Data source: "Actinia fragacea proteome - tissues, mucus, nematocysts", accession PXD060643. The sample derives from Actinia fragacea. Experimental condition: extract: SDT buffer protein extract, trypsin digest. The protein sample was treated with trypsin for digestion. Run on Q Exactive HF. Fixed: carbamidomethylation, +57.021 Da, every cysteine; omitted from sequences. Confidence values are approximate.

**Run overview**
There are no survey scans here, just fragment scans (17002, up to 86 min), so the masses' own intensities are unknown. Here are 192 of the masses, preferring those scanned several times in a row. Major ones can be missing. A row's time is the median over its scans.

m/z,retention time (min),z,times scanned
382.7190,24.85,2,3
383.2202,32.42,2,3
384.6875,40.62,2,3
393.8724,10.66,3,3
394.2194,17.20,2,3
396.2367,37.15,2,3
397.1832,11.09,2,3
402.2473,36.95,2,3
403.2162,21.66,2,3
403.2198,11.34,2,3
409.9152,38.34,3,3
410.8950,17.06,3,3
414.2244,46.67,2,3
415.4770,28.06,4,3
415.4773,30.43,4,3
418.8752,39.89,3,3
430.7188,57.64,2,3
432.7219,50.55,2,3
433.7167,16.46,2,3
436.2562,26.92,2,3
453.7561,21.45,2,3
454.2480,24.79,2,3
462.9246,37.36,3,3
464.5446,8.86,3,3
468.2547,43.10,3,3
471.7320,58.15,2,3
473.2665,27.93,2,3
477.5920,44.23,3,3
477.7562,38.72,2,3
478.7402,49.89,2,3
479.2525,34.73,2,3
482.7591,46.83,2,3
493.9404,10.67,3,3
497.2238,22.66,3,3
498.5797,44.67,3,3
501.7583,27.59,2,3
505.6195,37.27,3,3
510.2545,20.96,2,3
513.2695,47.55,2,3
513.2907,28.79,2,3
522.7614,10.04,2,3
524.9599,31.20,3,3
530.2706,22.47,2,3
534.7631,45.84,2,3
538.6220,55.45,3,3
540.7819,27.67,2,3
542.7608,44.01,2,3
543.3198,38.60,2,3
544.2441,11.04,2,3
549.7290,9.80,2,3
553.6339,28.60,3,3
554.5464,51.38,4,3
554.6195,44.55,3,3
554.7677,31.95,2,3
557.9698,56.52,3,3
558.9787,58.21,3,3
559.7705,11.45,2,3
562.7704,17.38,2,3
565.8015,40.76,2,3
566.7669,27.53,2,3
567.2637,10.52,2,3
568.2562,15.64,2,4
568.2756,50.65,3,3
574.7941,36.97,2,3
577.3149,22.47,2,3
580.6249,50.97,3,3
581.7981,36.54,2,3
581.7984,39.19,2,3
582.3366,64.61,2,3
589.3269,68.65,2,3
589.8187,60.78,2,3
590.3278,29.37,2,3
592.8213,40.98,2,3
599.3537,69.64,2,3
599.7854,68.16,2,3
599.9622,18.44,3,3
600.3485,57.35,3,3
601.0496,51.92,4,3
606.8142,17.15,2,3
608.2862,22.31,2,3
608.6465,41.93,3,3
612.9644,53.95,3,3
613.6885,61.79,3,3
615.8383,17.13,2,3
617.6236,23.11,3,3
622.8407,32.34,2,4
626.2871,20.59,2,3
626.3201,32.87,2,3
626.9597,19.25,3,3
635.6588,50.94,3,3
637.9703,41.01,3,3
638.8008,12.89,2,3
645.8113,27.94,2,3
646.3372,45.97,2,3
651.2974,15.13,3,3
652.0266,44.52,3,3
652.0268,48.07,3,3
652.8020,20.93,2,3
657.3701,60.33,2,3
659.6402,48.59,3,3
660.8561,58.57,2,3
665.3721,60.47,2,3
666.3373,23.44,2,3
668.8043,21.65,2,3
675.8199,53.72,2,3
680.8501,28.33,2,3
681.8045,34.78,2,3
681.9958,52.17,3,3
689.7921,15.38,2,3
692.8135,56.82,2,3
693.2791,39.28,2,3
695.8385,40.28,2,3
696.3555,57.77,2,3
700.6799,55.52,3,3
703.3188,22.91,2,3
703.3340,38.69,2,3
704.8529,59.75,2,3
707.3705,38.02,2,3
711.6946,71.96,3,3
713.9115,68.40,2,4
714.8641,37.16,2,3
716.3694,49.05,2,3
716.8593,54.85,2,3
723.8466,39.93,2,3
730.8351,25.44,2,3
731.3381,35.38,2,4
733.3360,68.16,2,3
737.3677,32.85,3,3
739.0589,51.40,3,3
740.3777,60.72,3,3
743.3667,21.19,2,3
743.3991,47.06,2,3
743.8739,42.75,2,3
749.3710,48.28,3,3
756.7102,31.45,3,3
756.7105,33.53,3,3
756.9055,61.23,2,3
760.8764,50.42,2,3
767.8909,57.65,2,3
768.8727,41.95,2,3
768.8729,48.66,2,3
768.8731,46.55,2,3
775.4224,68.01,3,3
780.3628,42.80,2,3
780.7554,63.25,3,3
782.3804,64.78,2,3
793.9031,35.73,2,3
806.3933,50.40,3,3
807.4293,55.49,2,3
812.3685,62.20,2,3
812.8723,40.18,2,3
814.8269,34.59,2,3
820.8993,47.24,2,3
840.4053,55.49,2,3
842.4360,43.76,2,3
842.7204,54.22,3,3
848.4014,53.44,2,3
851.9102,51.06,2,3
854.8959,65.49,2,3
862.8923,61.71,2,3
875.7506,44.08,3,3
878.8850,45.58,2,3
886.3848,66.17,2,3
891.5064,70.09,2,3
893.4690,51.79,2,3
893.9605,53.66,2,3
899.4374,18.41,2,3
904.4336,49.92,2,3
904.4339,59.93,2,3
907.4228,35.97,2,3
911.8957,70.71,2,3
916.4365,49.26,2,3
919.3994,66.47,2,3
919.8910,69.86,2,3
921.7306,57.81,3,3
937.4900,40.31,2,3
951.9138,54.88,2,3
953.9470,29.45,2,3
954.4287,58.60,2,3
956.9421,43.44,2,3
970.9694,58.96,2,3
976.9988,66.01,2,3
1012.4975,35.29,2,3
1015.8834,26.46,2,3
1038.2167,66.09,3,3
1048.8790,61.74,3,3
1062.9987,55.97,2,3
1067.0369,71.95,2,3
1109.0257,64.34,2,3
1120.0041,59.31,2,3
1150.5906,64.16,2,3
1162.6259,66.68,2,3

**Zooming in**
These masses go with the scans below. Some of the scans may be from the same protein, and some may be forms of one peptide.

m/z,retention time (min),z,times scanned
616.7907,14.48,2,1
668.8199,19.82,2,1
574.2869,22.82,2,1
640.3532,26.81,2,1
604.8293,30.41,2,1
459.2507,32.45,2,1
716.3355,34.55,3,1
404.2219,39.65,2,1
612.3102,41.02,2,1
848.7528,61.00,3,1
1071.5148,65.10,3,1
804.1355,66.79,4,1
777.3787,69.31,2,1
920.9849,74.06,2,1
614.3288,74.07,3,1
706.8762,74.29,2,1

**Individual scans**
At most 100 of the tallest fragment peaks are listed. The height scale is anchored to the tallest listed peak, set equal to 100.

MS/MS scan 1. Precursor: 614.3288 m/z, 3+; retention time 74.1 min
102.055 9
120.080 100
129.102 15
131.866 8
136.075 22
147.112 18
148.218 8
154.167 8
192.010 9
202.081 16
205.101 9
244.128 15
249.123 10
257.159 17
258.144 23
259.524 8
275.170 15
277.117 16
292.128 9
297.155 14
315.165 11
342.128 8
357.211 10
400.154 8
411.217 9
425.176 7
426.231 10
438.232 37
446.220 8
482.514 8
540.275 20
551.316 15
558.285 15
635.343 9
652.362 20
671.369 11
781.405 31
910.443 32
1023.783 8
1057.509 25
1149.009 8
Peak identities: 147.112 = y1 | 275.170 = y2 | 438.232 = y3 | 551.316 = y4 | 652.362 = y5 | 781.405 = y6 | 910.443 = y7 | 1057.509 = y8 | 202.081 = b2 | 315.165 = b3 | 558.285 = b6 | 671.369 = b7 | 129.102 = y1-H2O | 257.159 = y2-H2O | 258.144 = y2-NH3 | 297.155 = b3-H2O | 540.275 = b6-H2O | 244.128 = internal SGV | 249.123 = internal FE-CO | 277.117 = internal FE | 292.128 = internal YQ | 357.211 = internal ISGV | 102.055 = immonium E | 120.080 = immonium F | 136.075 = immonium Y
Peptide: NSISGVILFEETLYQK
Match probability: 99%
Source protein: Fructose-bisphosphate aldolase (LOC116288771, A0A6P8H7K2, Actinia tenebrosa)

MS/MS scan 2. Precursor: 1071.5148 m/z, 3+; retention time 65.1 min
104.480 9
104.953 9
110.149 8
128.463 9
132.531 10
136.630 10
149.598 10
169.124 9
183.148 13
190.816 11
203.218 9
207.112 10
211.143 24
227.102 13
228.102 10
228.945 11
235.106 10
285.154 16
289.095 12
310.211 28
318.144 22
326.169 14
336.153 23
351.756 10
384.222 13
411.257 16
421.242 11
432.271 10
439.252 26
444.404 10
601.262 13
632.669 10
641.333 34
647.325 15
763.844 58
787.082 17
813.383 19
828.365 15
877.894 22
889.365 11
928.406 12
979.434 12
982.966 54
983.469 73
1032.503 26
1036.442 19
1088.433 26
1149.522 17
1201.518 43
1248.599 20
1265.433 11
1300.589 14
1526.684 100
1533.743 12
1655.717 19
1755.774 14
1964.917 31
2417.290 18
Peak identities: 641.333 = y5 | 813.383 = y7 | 928.406 = y8 | 1088.433 = y9 | 1201.518 = y10 | 601.262 = y10++ | 1300.589 = y11 | 1526.684 = y13 | 763.844 = y13++ | 1655.717 = y14 | 828.365 = y14++ | 877.894 = y15++ | 1964.917 = y17 | 982.966 = y17++ | 1032.503 = y18++ | 235.106 = b2 | 336.153 = b3 | 979.434 = b8 | 1036.442 = b9 | 1149.522 = b10 | 1248.599 = b11 | 318.144 = b3-H2O | 207.112 = a2 | 183.148 = internal PI-CO | 211.143 = internal PI | 227.102 = internal EP | 285.154 = internal NGI | 289.095 = internal CQ | 310.211 = internal IVP | 326.169 = internal VEP | 384.222 = internal NGIV | 439.252 = internal PIVE | 983.469 = y17++ M+1
Peptide: YATICQQNGIVPIVEPEVLCDGDHSLER
Match probability: 99%
Source protein: Fructose-bisphosphate aldolase (LOC116288771, A0A6P8H7K2, Actinia tenebrosa)

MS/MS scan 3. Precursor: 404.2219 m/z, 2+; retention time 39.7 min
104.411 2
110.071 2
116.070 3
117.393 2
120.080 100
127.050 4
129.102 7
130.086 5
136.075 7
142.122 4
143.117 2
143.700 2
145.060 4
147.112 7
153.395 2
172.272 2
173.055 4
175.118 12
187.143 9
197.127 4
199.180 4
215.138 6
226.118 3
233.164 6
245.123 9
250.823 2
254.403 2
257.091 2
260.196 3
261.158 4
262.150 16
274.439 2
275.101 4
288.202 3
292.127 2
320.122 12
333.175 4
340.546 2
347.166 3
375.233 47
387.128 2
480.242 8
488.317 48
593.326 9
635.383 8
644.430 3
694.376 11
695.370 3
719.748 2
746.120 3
Peak identities: 175.118 = y1 | 288.202 = y2 | 375.233 = y3 | 488.317 = y4 | 635.383 = y5 | 173.055 = b2 | 320.122 = b3 | 145.060 = a2 | 292.127 = a3 | 233.164 = internal FI-CO | 261.158 = internal FI | 120.080 = immonium F
Peptide: GDFISLR
Match probability: 75%
Source protein: RNA helicase (LOC116298618, A0A6P8IBR7, Actinia tenebrosa), if the peptide is right

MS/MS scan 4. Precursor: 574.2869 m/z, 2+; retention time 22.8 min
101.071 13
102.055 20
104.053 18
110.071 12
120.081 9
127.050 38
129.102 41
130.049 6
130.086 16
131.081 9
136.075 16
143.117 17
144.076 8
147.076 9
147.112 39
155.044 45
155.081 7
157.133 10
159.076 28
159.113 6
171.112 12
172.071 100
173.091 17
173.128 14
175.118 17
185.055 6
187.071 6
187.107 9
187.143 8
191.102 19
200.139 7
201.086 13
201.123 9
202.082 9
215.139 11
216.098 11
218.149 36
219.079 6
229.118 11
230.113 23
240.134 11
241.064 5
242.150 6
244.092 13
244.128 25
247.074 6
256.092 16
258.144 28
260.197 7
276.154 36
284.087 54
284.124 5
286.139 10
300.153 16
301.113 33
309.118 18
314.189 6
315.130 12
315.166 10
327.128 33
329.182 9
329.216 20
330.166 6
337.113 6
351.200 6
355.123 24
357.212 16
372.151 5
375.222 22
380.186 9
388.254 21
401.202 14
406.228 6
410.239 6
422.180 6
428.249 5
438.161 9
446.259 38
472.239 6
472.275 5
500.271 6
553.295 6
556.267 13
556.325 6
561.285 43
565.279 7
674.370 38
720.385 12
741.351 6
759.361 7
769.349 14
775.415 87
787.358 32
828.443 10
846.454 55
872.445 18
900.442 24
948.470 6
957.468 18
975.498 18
Peak identities: no assignments
Peptide: no reliable match

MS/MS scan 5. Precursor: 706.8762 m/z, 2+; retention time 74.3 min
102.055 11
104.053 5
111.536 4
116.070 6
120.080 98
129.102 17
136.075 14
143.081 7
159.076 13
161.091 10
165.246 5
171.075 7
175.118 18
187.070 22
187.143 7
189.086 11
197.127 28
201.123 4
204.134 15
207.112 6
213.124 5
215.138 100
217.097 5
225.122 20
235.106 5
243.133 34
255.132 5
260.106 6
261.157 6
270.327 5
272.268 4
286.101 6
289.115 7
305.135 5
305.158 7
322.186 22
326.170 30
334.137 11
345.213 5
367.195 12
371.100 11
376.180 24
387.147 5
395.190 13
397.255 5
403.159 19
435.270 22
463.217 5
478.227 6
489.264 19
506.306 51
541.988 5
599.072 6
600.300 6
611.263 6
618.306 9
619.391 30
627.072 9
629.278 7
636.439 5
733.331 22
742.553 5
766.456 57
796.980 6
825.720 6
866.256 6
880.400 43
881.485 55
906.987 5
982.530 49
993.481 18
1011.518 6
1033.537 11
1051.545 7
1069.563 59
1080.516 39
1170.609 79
Peak identities: 175.118 = y1 | 322.186 = y2 | 435.270 = y3 | 506.306 = y4 | 619.391 = y5 | 766.456 = y6 | 881.485 = y7 | 982.530 = y8 | 1069.563 = y9 | 1170.609 = y10 | 243.133 = b2 | 305.158 = y2-NH3 | 1051.545 = y9-H2O | 225.122 = b2-H2O | 326.170 = b3-H2O | 629.278 = b6-H2O | 102.055 = a1 | 215.138 = a2 | 161.091 = internal TS-CO | 171.075 = internal TS-H2O | 189.086 = internal TS | 261.157 = internal FI | 120.080 = immonium F
Peptide: ELTSTDFIAIFR
Match probability: 99%
Source protein: Calretinin-like isoform X1 (LOC116306418, A0A6P8IY05, Actinia tenebrosa)

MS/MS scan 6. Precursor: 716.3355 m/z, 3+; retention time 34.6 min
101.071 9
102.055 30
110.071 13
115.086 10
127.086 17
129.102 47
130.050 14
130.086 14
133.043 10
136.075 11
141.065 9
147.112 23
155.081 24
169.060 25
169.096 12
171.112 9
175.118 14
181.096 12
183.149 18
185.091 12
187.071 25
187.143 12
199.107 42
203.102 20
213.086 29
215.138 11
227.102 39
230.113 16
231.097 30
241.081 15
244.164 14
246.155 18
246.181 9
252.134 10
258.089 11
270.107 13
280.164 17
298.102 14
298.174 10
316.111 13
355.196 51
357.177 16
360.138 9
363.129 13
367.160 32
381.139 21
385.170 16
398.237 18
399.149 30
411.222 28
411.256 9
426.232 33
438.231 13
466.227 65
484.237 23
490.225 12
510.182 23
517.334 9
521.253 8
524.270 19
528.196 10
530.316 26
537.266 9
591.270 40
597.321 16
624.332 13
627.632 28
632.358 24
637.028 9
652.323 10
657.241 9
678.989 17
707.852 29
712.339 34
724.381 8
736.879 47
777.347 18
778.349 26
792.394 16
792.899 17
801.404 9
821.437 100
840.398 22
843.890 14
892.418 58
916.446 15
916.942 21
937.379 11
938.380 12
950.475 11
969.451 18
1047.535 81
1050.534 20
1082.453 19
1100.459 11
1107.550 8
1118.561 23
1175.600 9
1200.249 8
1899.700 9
Peak identities: 147.112 = y1 | 246.181 = y2 | 724.381 = y6 | 821.437 = y7 | 411.222 = y7++ | 950.475 = y8 | 1047.535 = y9 | 524.270 = y9++ | 1118.561 = y10 | 736.879 = y13++ | 801.404 = y14++ | 916.446 = y16++ | 187.071 = b2 | 316.111 = b3 | 1100.459 = b10 | 129.102 = y1-H2O | 130.086 = y1-NH3 | 792.394 = y14-H2O++ | 792.899 = y14-NH3++ | 169.060 = b2-H2O | 298.102 = b3-H2O | 399.149 = b4-H2O | 528.196 = b5-H2O | 657.241 = b6-H2O | 1082.453 = b10-H2O | 102.055 = a1 | 355.196 = internal PEK | 360.138 = internal ETE | 426.232 = internal PEKA | 484.237 = internal EPEK | 652.323 = internal PEKAPE | 916.942 = y16++ M+1
Peptide: EGETEEPEKAPEPTEFTVK
Match probability: 90%
Source protein: 39S ribosomal protein L12, mitochondrial-like (LOC116304913, A0A6P8IX02, Actinia tenebrosa)

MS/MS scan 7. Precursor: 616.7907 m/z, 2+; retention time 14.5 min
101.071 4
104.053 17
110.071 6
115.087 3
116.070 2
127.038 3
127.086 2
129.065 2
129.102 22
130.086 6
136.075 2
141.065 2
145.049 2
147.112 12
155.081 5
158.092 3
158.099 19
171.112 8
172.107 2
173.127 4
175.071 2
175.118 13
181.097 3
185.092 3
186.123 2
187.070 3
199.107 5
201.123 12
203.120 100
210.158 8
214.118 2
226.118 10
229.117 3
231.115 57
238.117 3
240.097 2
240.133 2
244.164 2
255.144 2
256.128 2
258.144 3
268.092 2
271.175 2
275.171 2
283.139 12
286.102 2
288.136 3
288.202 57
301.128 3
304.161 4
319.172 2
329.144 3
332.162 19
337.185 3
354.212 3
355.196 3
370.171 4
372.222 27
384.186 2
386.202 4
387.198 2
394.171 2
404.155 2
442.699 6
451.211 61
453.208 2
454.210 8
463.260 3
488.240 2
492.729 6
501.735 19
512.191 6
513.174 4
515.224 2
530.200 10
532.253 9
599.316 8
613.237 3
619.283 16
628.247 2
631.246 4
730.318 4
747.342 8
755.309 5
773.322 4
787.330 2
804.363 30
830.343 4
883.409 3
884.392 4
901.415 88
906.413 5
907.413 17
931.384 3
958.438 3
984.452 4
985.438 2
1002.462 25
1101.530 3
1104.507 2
Peak identities: 147.112 = y1 | 275.171 = y2 | 372.222 = y3 | 532.253 = y4 | 619.283 = y5 | 747.342 = y6 | 804.363 = y7 | 901.415 = y8 | 451.211 = y8++ | 1002.462 = y9 | 501.735 = y9++ | 1101.530 = y10 | 231.115 = b2 | 332.162 = b3 | 129.102 = y1-H2O | 130.086 = y1-NH3 | 258.144 = y2-NH3 | 354.212 = y3-H2O | 355.196 = y3-NH3 | 515.224 = y4-NH3 | 730.318 = y6-NH3 | 787.330 = y7-NH3 | 394.171 = y7-NH3++ | 883.409 = y8-H2O | 884.392 = y8-NH3 | 442.699 = y8-NH3++ | 984.452 = y9-H2O | 985.438 = y9-NH3 | 492.729 = y9-H2O++ | 203.120 = a2 | 127.086 = internal PG-CO | 155.081 = internal PG | 171.112 = internal TP-CO | 173.127 = internal VT-CO | 181.097 = internal TP-H2O | 199.107 = internal TP | 201.123 = internal VT | 226.118 = internal PQ | 238.117 = internal TPG-H2O | 256.128 = internal TPG | 283.139 = internal PGQ | 370.171 = internal PGQS | 384.186 = internal TPGQ | 530.200 = internal PGQSC | 101.071 = immonium Q | 104.053 = immonium M
Peptide: MVTPGQSCPQK
Match probability: 99%
Source protein: Fructose-bisphosphate aldolase (LOC116288771, A0A6P8H7K2, Actinia tenebrosa)

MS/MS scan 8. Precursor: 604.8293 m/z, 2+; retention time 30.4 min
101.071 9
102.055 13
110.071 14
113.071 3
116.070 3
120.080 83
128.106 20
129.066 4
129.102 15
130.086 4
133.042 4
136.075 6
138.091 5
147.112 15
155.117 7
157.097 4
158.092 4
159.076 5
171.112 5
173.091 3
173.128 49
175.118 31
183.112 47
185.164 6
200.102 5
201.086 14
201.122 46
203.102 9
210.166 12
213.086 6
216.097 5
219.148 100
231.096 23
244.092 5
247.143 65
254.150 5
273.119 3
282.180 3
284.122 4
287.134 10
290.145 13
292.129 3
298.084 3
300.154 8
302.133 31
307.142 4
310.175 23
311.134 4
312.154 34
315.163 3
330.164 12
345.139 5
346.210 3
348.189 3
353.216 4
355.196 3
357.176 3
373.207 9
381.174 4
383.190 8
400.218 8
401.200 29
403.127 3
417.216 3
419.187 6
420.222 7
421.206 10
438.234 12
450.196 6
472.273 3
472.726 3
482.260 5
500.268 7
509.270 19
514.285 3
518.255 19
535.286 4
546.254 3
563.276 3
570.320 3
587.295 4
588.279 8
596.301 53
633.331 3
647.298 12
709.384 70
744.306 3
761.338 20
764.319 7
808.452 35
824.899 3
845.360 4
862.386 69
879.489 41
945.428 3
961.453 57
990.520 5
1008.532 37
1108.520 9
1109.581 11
Peak identities: 147.112 = y1 | 310.175 = y2 | 438.234 = y3 | 509.270 = y4 | 596.301 = y5 | 709.384 = y6 | 355.196 = y6++ | 808.452 = y7 | 879.489 = y8 | 1008.532 = y9 | 1109.581 = y10 | 201.122 = b2 | 330.164 = b3 | 401.200 = b4 | 500.268 = b5 | 129.102 = y1-H2O | 130.086 = y1-NH3 | 420.222 = y3-H2O | 421.206 = y3-NH3 | 990.520 = y9-H2O | 183.112 = b2-H2O | 312.154 = b3-H2O | 383.190 = b4-H2O | 482.260 = b5-H2O | 173.128 = a2 | 373.207 = a4 | 472.273 = a5 | 159.076 = internal SA | 171.112 = internal AV | 173.091 = internal EA-CO | 200.102 = internal AQ | 201.086 = internal EA | 203.102 = internal TE-CO | 213.086 = internal TE-H2O | 231.096 = internal TE | 284.122 = internal TEA-H2O | 287.134 = internal SAQ | 292.129 = internal QY | 300.154 = internal EAV | 302.133 = internal TEA | 400.218 = internal LSAQ | 450.196 = internal SAQY | 101.071 = immonium Q | 102.055 = immonium E | 136.075 = immonium Y
Peptide: VTEAVLSAQYK
Match probability: 99%
Source protein: Fructose-bisphosphate aldolase (LOC116288771, A0A6P8H7K2, Actinia tenebrosa)

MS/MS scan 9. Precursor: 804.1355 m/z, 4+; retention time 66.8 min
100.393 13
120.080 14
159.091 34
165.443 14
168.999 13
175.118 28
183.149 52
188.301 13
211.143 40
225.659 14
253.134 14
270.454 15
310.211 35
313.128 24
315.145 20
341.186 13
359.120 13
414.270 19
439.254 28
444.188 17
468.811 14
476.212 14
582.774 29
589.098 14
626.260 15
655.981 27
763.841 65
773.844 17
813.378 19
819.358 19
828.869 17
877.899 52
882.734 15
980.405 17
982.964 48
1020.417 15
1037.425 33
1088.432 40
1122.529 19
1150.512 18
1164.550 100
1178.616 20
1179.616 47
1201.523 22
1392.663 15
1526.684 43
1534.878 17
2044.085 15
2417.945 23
Relative to scan 2, the neutral mass is about 0.99 Da heavier. The peaks in common include scan 2's y7, y9, y10, y13, y13++, y15++ and y17++. Moved by the same mass: scan 2's b8 to 980.405, b9 to 1037.425, b10 to 1150.512.
Peak identities: 175.118 = y1 | 813.378 = y7 | 1088.432 = y9 | 1201.523 = y10 | 1526.684 = y13 | 763.841 = y13++ | 877.899 = y15++ | 982.964 = y17++ | 980.405 = b8 | 1037.425 = b9 | 1150.512 = b10 | 819.358 = y14-H2O++ | 310.211 = internal IVP | 439.254 = internal PIVE
Peptide: YATICQQN(deam)GIVPIVEPEVLCDGDHSLER
Match probability: 80%
Lower-ranked matches: YATICQ(deam)QNGIVPIVEPEVLCDGDHSLER (confidence 5%); YATICQQ(deam)NGIVPIVEPEVLCDGDHSLER (confidence 5%)
The fragments leave the site open.
Source protein: Fructose-bisphosphate aldolase (LOC116288771, A0A6P8H7K2, Actinia tenebrosa)

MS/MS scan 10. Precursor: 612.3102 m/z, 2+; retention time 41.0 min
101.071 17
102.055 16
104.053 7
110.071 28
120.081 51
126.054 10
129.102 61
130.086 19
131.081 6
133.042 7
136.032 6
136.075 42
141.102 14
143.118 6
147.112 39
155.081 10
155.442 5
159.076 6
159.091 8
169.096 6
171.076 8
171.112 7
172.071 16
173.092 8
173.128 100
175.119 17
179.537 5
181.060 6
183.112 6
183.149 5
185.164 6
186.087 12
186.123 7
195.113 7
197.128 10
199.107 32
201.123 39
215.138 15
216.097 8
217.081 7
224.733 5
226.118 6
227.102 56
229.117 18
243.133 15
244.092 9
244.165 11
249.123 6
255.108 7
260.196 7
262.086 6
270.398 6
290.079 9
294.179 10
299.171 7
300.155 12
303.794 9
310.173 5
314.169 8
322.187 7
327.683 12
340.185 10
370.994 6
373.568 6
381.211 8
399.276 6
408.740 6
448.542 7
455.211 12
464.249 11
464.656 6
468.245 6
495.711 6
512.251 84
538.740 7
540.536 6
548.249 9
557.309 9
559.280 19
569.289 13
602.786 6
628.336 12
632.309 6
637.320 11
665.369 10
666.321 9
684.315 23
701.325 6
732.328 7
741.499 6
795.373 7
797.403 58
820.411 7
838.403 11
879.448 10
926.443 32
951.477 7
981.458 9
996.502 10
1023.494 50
Peak identities: 147.112 = y1 | 294.179 = y2 | 381.211 = y3 | 468.245 = y4 | 569.289 = y5 | 684.315 = y6 | 797.403 = y7 | 926.443 = y8 | 1023.494 = y9 | 512.251 = y9++ | 201.123 = b2 | 129.102 = y1-H2O | 130.086 = y1-NH3 | 455.211 = y8-NH3++ | 183.112 = b2-H2O | 637.320 = b6-H2O | 173.128 = a2 | 340.185 = internal PEI | 102.055 = immonium E | 120.081 = immonium F
Peptide: TVPEIDTSSFK
Match probability: 99%
Source protein: Isochorismatase domain-containing protein 2-like (LOC116298795, A0A6P8ID43, Actinia tenebrosa)

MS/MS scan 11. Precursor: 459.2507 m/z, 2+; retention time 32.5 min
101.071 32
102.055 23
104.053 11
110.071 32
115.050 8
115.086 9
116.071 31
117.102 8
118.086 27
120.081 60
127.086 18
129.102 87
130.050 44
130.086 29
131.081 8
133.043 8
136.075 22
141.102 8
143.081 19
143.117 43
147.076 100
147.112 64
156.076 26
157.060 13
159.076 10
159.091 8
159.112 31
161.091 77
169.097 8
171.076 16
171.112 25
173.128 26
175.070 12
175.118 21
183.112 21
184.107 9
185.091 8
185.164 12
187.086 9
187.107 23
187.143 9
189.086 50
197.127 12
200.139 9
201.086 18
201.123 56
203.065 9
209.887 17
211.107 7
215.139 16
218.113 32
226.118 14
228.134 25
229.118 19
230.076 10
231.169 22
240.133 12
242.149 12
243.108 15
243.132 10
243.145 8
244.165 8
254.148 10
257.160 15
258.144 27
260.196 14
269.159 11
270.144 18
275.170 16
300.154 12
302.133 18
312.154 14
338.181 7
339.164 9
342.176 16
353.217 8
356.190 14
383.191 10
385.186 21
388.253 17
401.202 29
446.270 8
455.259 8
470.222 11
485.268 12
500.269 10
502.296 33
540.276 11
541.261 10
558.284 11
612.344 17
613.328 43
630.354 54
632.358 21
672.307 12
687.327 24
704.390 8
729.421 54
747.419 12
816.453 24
Relative to scan 8, this peptide measures about 291.16 Da lighter. Recurring here: scan 8's b2, b4 and b5. Moved by the same mass: that scan's y3 to 147.076 (y1 here), y4 to 218.113 (y2 here).
Peak identities: 147.076 = y1 | 218.113 = y2 | 201.123 = b2 | 401.202 = b4 | 500.269 = b5 | 130.050 = y1-NH3 | 201.086 = y2-NH3 | 183.112 = b2-H2O | 312.154 = b3-H2O | 383.191 = b4-H2O | 173.128 = a2 | 101.071 = immonium Q | 102.055 = immonium E
Peptide: VTEAVLSAQ
Match probability: 98%
Source protein: Fructose-bisphosphate aldolase (LOC116288771, A0A6P8H7K2, Actinia tenebrosa)

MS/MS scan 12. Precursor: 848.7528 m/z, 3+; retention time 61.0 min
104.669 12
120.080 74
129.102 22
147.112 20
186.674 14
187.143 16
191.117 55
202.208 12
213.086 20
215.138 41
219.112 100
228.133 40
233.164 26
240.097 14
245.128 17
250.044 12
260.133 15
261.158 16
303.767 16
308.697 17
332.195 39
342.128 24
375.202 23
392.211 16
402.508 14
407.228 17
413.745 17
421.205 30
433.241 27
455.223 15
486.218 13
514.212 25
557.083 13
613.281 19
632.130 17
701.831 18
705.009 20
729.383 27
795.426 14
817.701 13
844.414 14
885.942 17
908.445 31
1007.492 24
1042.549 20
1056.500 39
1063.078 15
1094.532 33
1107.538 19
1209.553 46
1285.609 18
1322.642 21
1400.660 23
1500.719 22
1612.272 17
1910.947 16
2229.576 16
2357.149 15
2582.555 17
Peak identities: 147.112 = y1 | 392.211 = y4 | 729.383 = y7 | 844.414 = y8 | 1042.549 = y10 | 1400.660 = y13 | 885.942 = y17++ | 1056.500 = y20++ | 219.112 = b2 | 332.195 = b3 | 433.241 = b4 | 129.102 = y1-H2O | 191.117 = a2 | 342.128 = internal PDE | 514.212 = internal PDETA | 613.281 = internal PDETAV | 120.080 = immonium F
Peptide: AFLTPDETAVVDNEVVDHSLASSK
Match probability: 90%
Source protein: Lamin-like protein (LOC116289105, A0A6P8H9K8, Actinia tenebrosa)

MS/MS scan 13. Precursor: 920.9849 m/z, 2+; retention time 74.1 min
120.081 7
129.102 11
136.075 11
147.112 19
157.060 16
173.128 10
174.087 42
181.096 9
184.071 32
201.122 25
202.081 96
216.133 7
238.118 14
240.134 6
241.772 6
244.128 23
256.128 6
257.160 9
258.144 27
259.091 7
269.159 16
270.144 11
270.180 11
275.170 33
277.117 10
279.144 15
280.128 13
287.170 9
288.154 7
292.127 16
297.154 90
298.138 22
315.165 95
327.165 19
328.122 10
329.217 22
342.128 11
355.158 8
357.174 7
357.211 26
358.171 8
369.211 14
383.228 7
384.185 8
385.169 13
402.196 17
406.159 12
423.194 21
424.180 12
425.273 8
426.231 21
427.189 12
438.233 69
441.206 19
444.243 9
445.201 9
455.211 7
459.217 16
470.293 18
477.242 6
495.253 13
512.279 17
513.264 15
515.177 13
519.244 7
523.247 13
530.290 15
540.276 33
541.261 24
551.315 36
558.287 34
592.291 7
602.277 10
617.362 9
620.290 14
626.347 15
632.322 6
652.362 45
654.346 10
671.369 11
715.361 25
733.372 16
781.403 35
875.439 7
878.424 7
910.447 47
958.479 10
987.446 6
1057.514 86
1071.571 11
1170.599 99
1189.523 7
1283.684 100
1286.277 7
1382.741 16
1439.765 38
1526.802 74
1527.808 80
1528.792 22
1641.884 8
The same neutral mass as scan 1, in a different charge state and at about the same time. Recurring here: that scan's y1, y2, y3, y4, y5, y6, y7 and y8.
Peak identities: 147.112 = y1 | 275.170 = y2 | 438.233 = y3 | 551.315 = y4 | 652.362 = y5 | 781.403 = y6 | 910.447 = y7 | 1057.514 = y8 | 1170.599 = y9 | 1283.684 = y10 | 1382.741 = y11 | 1439.765 = y12 | 1526.802 = y13 | 202.081 = b2 | 315.165 = b3 | 402.196 = b4 | 459.217 = b5 | 558.287 = b6 | 671.369 = b7 | 129.102 = y1-H2O | 257.160 = y2-H2O | 258.144 = y2-NH3 | 184.071 = b2-H2O | 297.154 = b3-H2O | 298.138 = b3-NH3 | 384.185 = b4-H2O | 385.169 = b4-NH3 | 441.206 = b5-H2O | 540.276 = b6-H2O | 541.261 = b6-NH3 | 654.346 = b7-NH3 | 174.087 = a2 | 287.170 = a3 | 530.290 = a6 | 173.128 = internal SI-CO | 201.122 = internal SI | 244.128 = internal SGV | 259.091 = internal EE | 270.144 = internal SIS-H2O | 270.180 = internal GVI | 277.117 = internal FE | 288.154 = internal SIS | 292.127 = internal YQ | 357.211 = internal ISGV | 406.159 = internal FEE | 519.244 = internal LFEE | 120.081 = immonium F | 136.075 = immonium Y | 1527.808 = y13 M+1
Peptide: NSISGVILFEETLYQK
Match probability: 99%
Source protein: Fructose-bisphosphate aldolase (LOC116288771, A0A6P8H7K2, Actinia tenebrosa)

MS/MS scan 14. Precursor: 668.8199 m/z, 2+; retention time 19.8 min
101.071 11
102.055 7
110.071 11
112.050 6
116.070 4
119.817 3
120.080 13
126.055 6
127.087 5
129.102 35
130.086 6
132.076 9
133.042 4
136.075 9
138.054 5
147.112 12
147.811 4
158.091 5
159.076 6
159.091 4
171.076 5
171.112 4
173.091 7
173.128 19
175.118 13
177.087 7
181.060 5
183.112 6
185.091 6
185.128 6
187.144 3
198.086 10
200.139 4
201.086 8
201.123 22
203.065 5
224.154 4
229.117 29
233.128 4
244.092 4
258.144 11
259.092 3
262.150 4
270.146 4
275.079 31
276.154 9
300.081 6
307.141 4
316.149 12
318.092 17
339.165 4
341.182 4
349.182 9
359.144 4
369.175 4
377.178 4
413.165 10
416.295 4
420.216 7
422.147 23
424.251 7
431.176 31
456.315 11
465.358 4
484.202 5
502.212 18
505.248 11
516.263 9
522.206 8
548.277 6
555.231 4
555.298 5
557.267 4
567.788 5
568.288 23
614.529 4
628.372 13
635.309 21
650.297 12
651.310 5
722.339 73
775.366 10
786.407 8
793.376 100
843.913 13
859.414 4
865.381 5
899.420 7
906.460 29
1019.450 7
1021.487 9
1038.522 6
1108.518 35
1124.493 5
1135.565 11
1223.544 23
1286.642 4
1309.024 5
Peak identities: 175.118 = y1 | 262.150 = y2 | 349.182 = y3 | 420.216 = y4 | 548.277 = y5 | 635.309 = y6 | 722.339 = y7 | 793.376 = y8 | 906.460 = y9 | 1021.487 = y10 | 1108.518 = y11 | 1223.544 = y12 | 229.117 = b2 | 316.149 = b3 | 431.176 = b4 | 158.091 = y1-NH3 | 775.366 = y8-H2O | 413.165 = b4-H2O | 201.123 = a2 | 159.076 = internal AS | 185.128 = internal LA | 203.065 = internal DS | 300.081 = internal DSD-H2O | 318.092 = internal DSD | 101.071 = immonium Q
Peptide: IDSDLASSQASSR
Match probability: 99%
Source protein: Neurabin-1 (LOC116288073, A0A6P8H5B3, Actinia tenebrosa)

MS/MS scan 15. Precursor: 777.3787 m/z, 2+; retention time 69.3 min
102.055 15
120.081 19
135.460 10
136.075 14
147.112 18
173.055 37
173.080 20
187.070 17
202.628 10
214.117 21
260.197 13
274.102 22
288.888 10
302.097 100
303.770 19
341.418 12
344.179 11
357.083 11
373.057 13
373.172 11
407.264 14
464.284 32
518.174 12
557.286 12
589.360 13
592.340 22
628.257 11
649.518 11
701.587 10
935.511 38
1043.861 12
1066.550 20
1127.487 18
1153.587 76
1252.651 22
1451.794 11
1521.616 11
Peak identities: 147.112 = y1 | 260.197 = y2 | 407.264 = y3 | 464.284 = y4 | 592.340 = y5 | 935.511 = y8 | 1066.550 = y9 | 1153.587 = y10 | 1252.651 = y11 | 173.055 = b2 | 302.097 = b3 | 274.102 = a3 | 187.070 = internal GE | 344.179 = internal TEI | 373.172 = internal GEVS | 102.055 = immonium E | 120.081 = immonium F
Peptide: DGEVSMTEIQGFLK
Match probability: 99%
Source protein: Calretinin-like isoform X1 (LOC116306418, A0A6P8IY05, Actinia tenebrosa)

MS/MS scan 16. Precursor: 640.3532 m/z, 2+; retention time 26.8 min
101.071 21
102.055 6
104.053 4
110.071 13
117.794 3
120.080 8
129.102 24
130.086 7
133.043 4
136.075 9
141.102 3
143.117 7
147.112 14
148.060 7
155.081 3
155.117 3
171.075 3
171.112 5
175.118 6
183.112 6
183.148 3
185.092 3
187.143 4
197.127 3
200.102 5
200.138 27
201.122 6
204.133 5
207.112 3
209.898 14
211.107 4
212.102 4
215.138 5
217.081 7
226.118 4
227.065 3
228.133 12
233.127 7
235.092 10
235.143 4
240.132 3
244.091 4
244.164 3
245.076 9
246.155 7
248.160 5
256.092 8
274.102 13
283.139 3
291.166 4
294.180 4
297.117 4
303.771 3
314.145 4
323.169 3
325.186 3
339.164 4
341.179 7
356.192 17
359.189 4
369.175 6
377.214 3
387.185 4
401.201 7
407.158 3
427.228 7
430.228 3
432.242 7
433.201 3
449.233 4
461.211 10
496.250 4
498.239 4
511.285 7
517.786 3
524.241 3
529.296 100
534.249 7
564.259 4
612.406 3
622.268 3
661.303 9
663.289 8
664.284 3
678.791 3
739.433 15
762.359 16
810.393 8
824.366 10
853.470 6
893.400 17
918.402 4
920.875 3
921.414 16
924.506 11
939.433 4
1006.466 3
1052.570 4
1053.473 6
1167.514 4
Peak identities: 147.112 = y1 | 432.242 = y4 | 529.296 = y5 | 739.433 = y7 | 853.470 = y8 | 924.506 = y9 | 1052.570 = y10 | 228.133 = b2 | 356.192 = b3 | 427.228 = b4 | 129.102 = y1-H2O | 130.086 = y1-NH3 | 511.285 = y5-H2O | 517.786 = y10-H2O++ | 211.107 = b2-NH3 | 339.164 = b3-NH3 | 524.241 = b5-NH3 | 200.138 = a2 | 283.139 = internal ANP | 314.145 = internal QAN | 325.186 = internal NPI | 101.071 = immonium Q
Peptide: NLQANPIPPTSK
Match probability: 98%
Source protein: Ubiquinone biosynthesis monooxygenase COQ6, mitochondrial-like (LOC116287572, A0A6P8HBQ5, Actinia tenebrosa)

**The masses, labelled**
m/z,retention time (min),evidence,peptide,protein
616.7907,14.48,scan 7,MVTPGQSCPQK,Fructose-bisphosphate aldolase (A0A6P8H7K2)
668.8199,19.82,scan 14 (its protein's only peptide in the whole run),IDSDLASSQASSR,Neurabin-1 (A0A6P8H5B3) (rests on one peptide)
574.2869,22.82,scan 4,unknown,-
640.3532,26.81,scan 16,NLQANPIPPTSK,"Ubiquinone biosynthesis monooxygenase COQ6, mitochondrial-like (A0A6P8HBQ5)"
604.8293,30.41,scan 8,VTEAVLSAQYK,Fructose-bisphosphate aldolase (A0A6P8H7K2)
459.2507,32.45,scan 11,VTEAVLSAQ,Fructose-bisphosphate aldolase (A0A6P8H7K2)
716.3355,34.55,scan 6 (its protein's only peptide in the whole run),EGETEEPEKAPEPTEFTVK,"39S ribosomal protein L12, mitochondrial-like (A0A6P8IX02) (rests on one peptide)"
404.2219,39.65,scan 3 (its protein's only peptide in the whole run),GDFISLR (uncertain),"RNA helicase (A0A6P8IBR7), if the peptide is right (rests on one peptide)"
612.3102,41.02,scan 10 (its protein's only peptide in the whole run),TVPEIDTSSFK,Isochorismatase domain-containing protein 2-like (A0A6P8ID43) (rests on one peptide)
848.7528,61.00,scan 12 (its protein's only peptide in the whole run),AFLTPDETAVVDNEVVDHSLASSK,Lamin-like protein (A0A6P8H9K8) (rests on one peptide)
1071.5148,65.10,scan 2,YATICQQNGIVPIVEPEVLCDGDHSLER,Fructose-bisphosphate aldolase (A0A6P8H7K2)
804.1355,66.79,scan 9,YATICQQN(deam)GIVPIVEPEVLCDGDHSLER (site uncertain),Fructose-bisphosphate aldolase (A0A6P8H7K2)
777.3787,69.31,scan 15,DGEVSMTEIQGFLK,Calretinin-like isoform X1 (A0A6P8IY05)
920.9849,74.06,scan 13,NSISGVILFEETLYQK,Fructose-bisphosphate aldolase (A0A6P8H7K2)
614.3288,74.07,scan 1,NSISGVILFEETLYQK,Fructose-bisphosphate aldolase (A0A6P8H7K2)
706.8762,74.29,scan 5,ELTSTDFIAIFR,Calretinin-like isoform X1 (A0A6P8IY05)

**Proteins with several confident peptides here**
- Scans 1, 2, 7, 8, 9, 11 and 13: 5 peptides of Fructose-bisphosphate aldolase (LOC116288771, A0A6P8H7K2, Actinia tenebrosa). These scans cover residues 69-84, 171-198, 202-212 and 230-240 of its 359 residues.
- Scans 5 and 15: 2 peptides of Calretinin-like isoform X1 (LOC116306418, A0A6P8IY05, Actinia tenebrosa). These scans cover residues 53-64 and 215-228 of its 331 residues.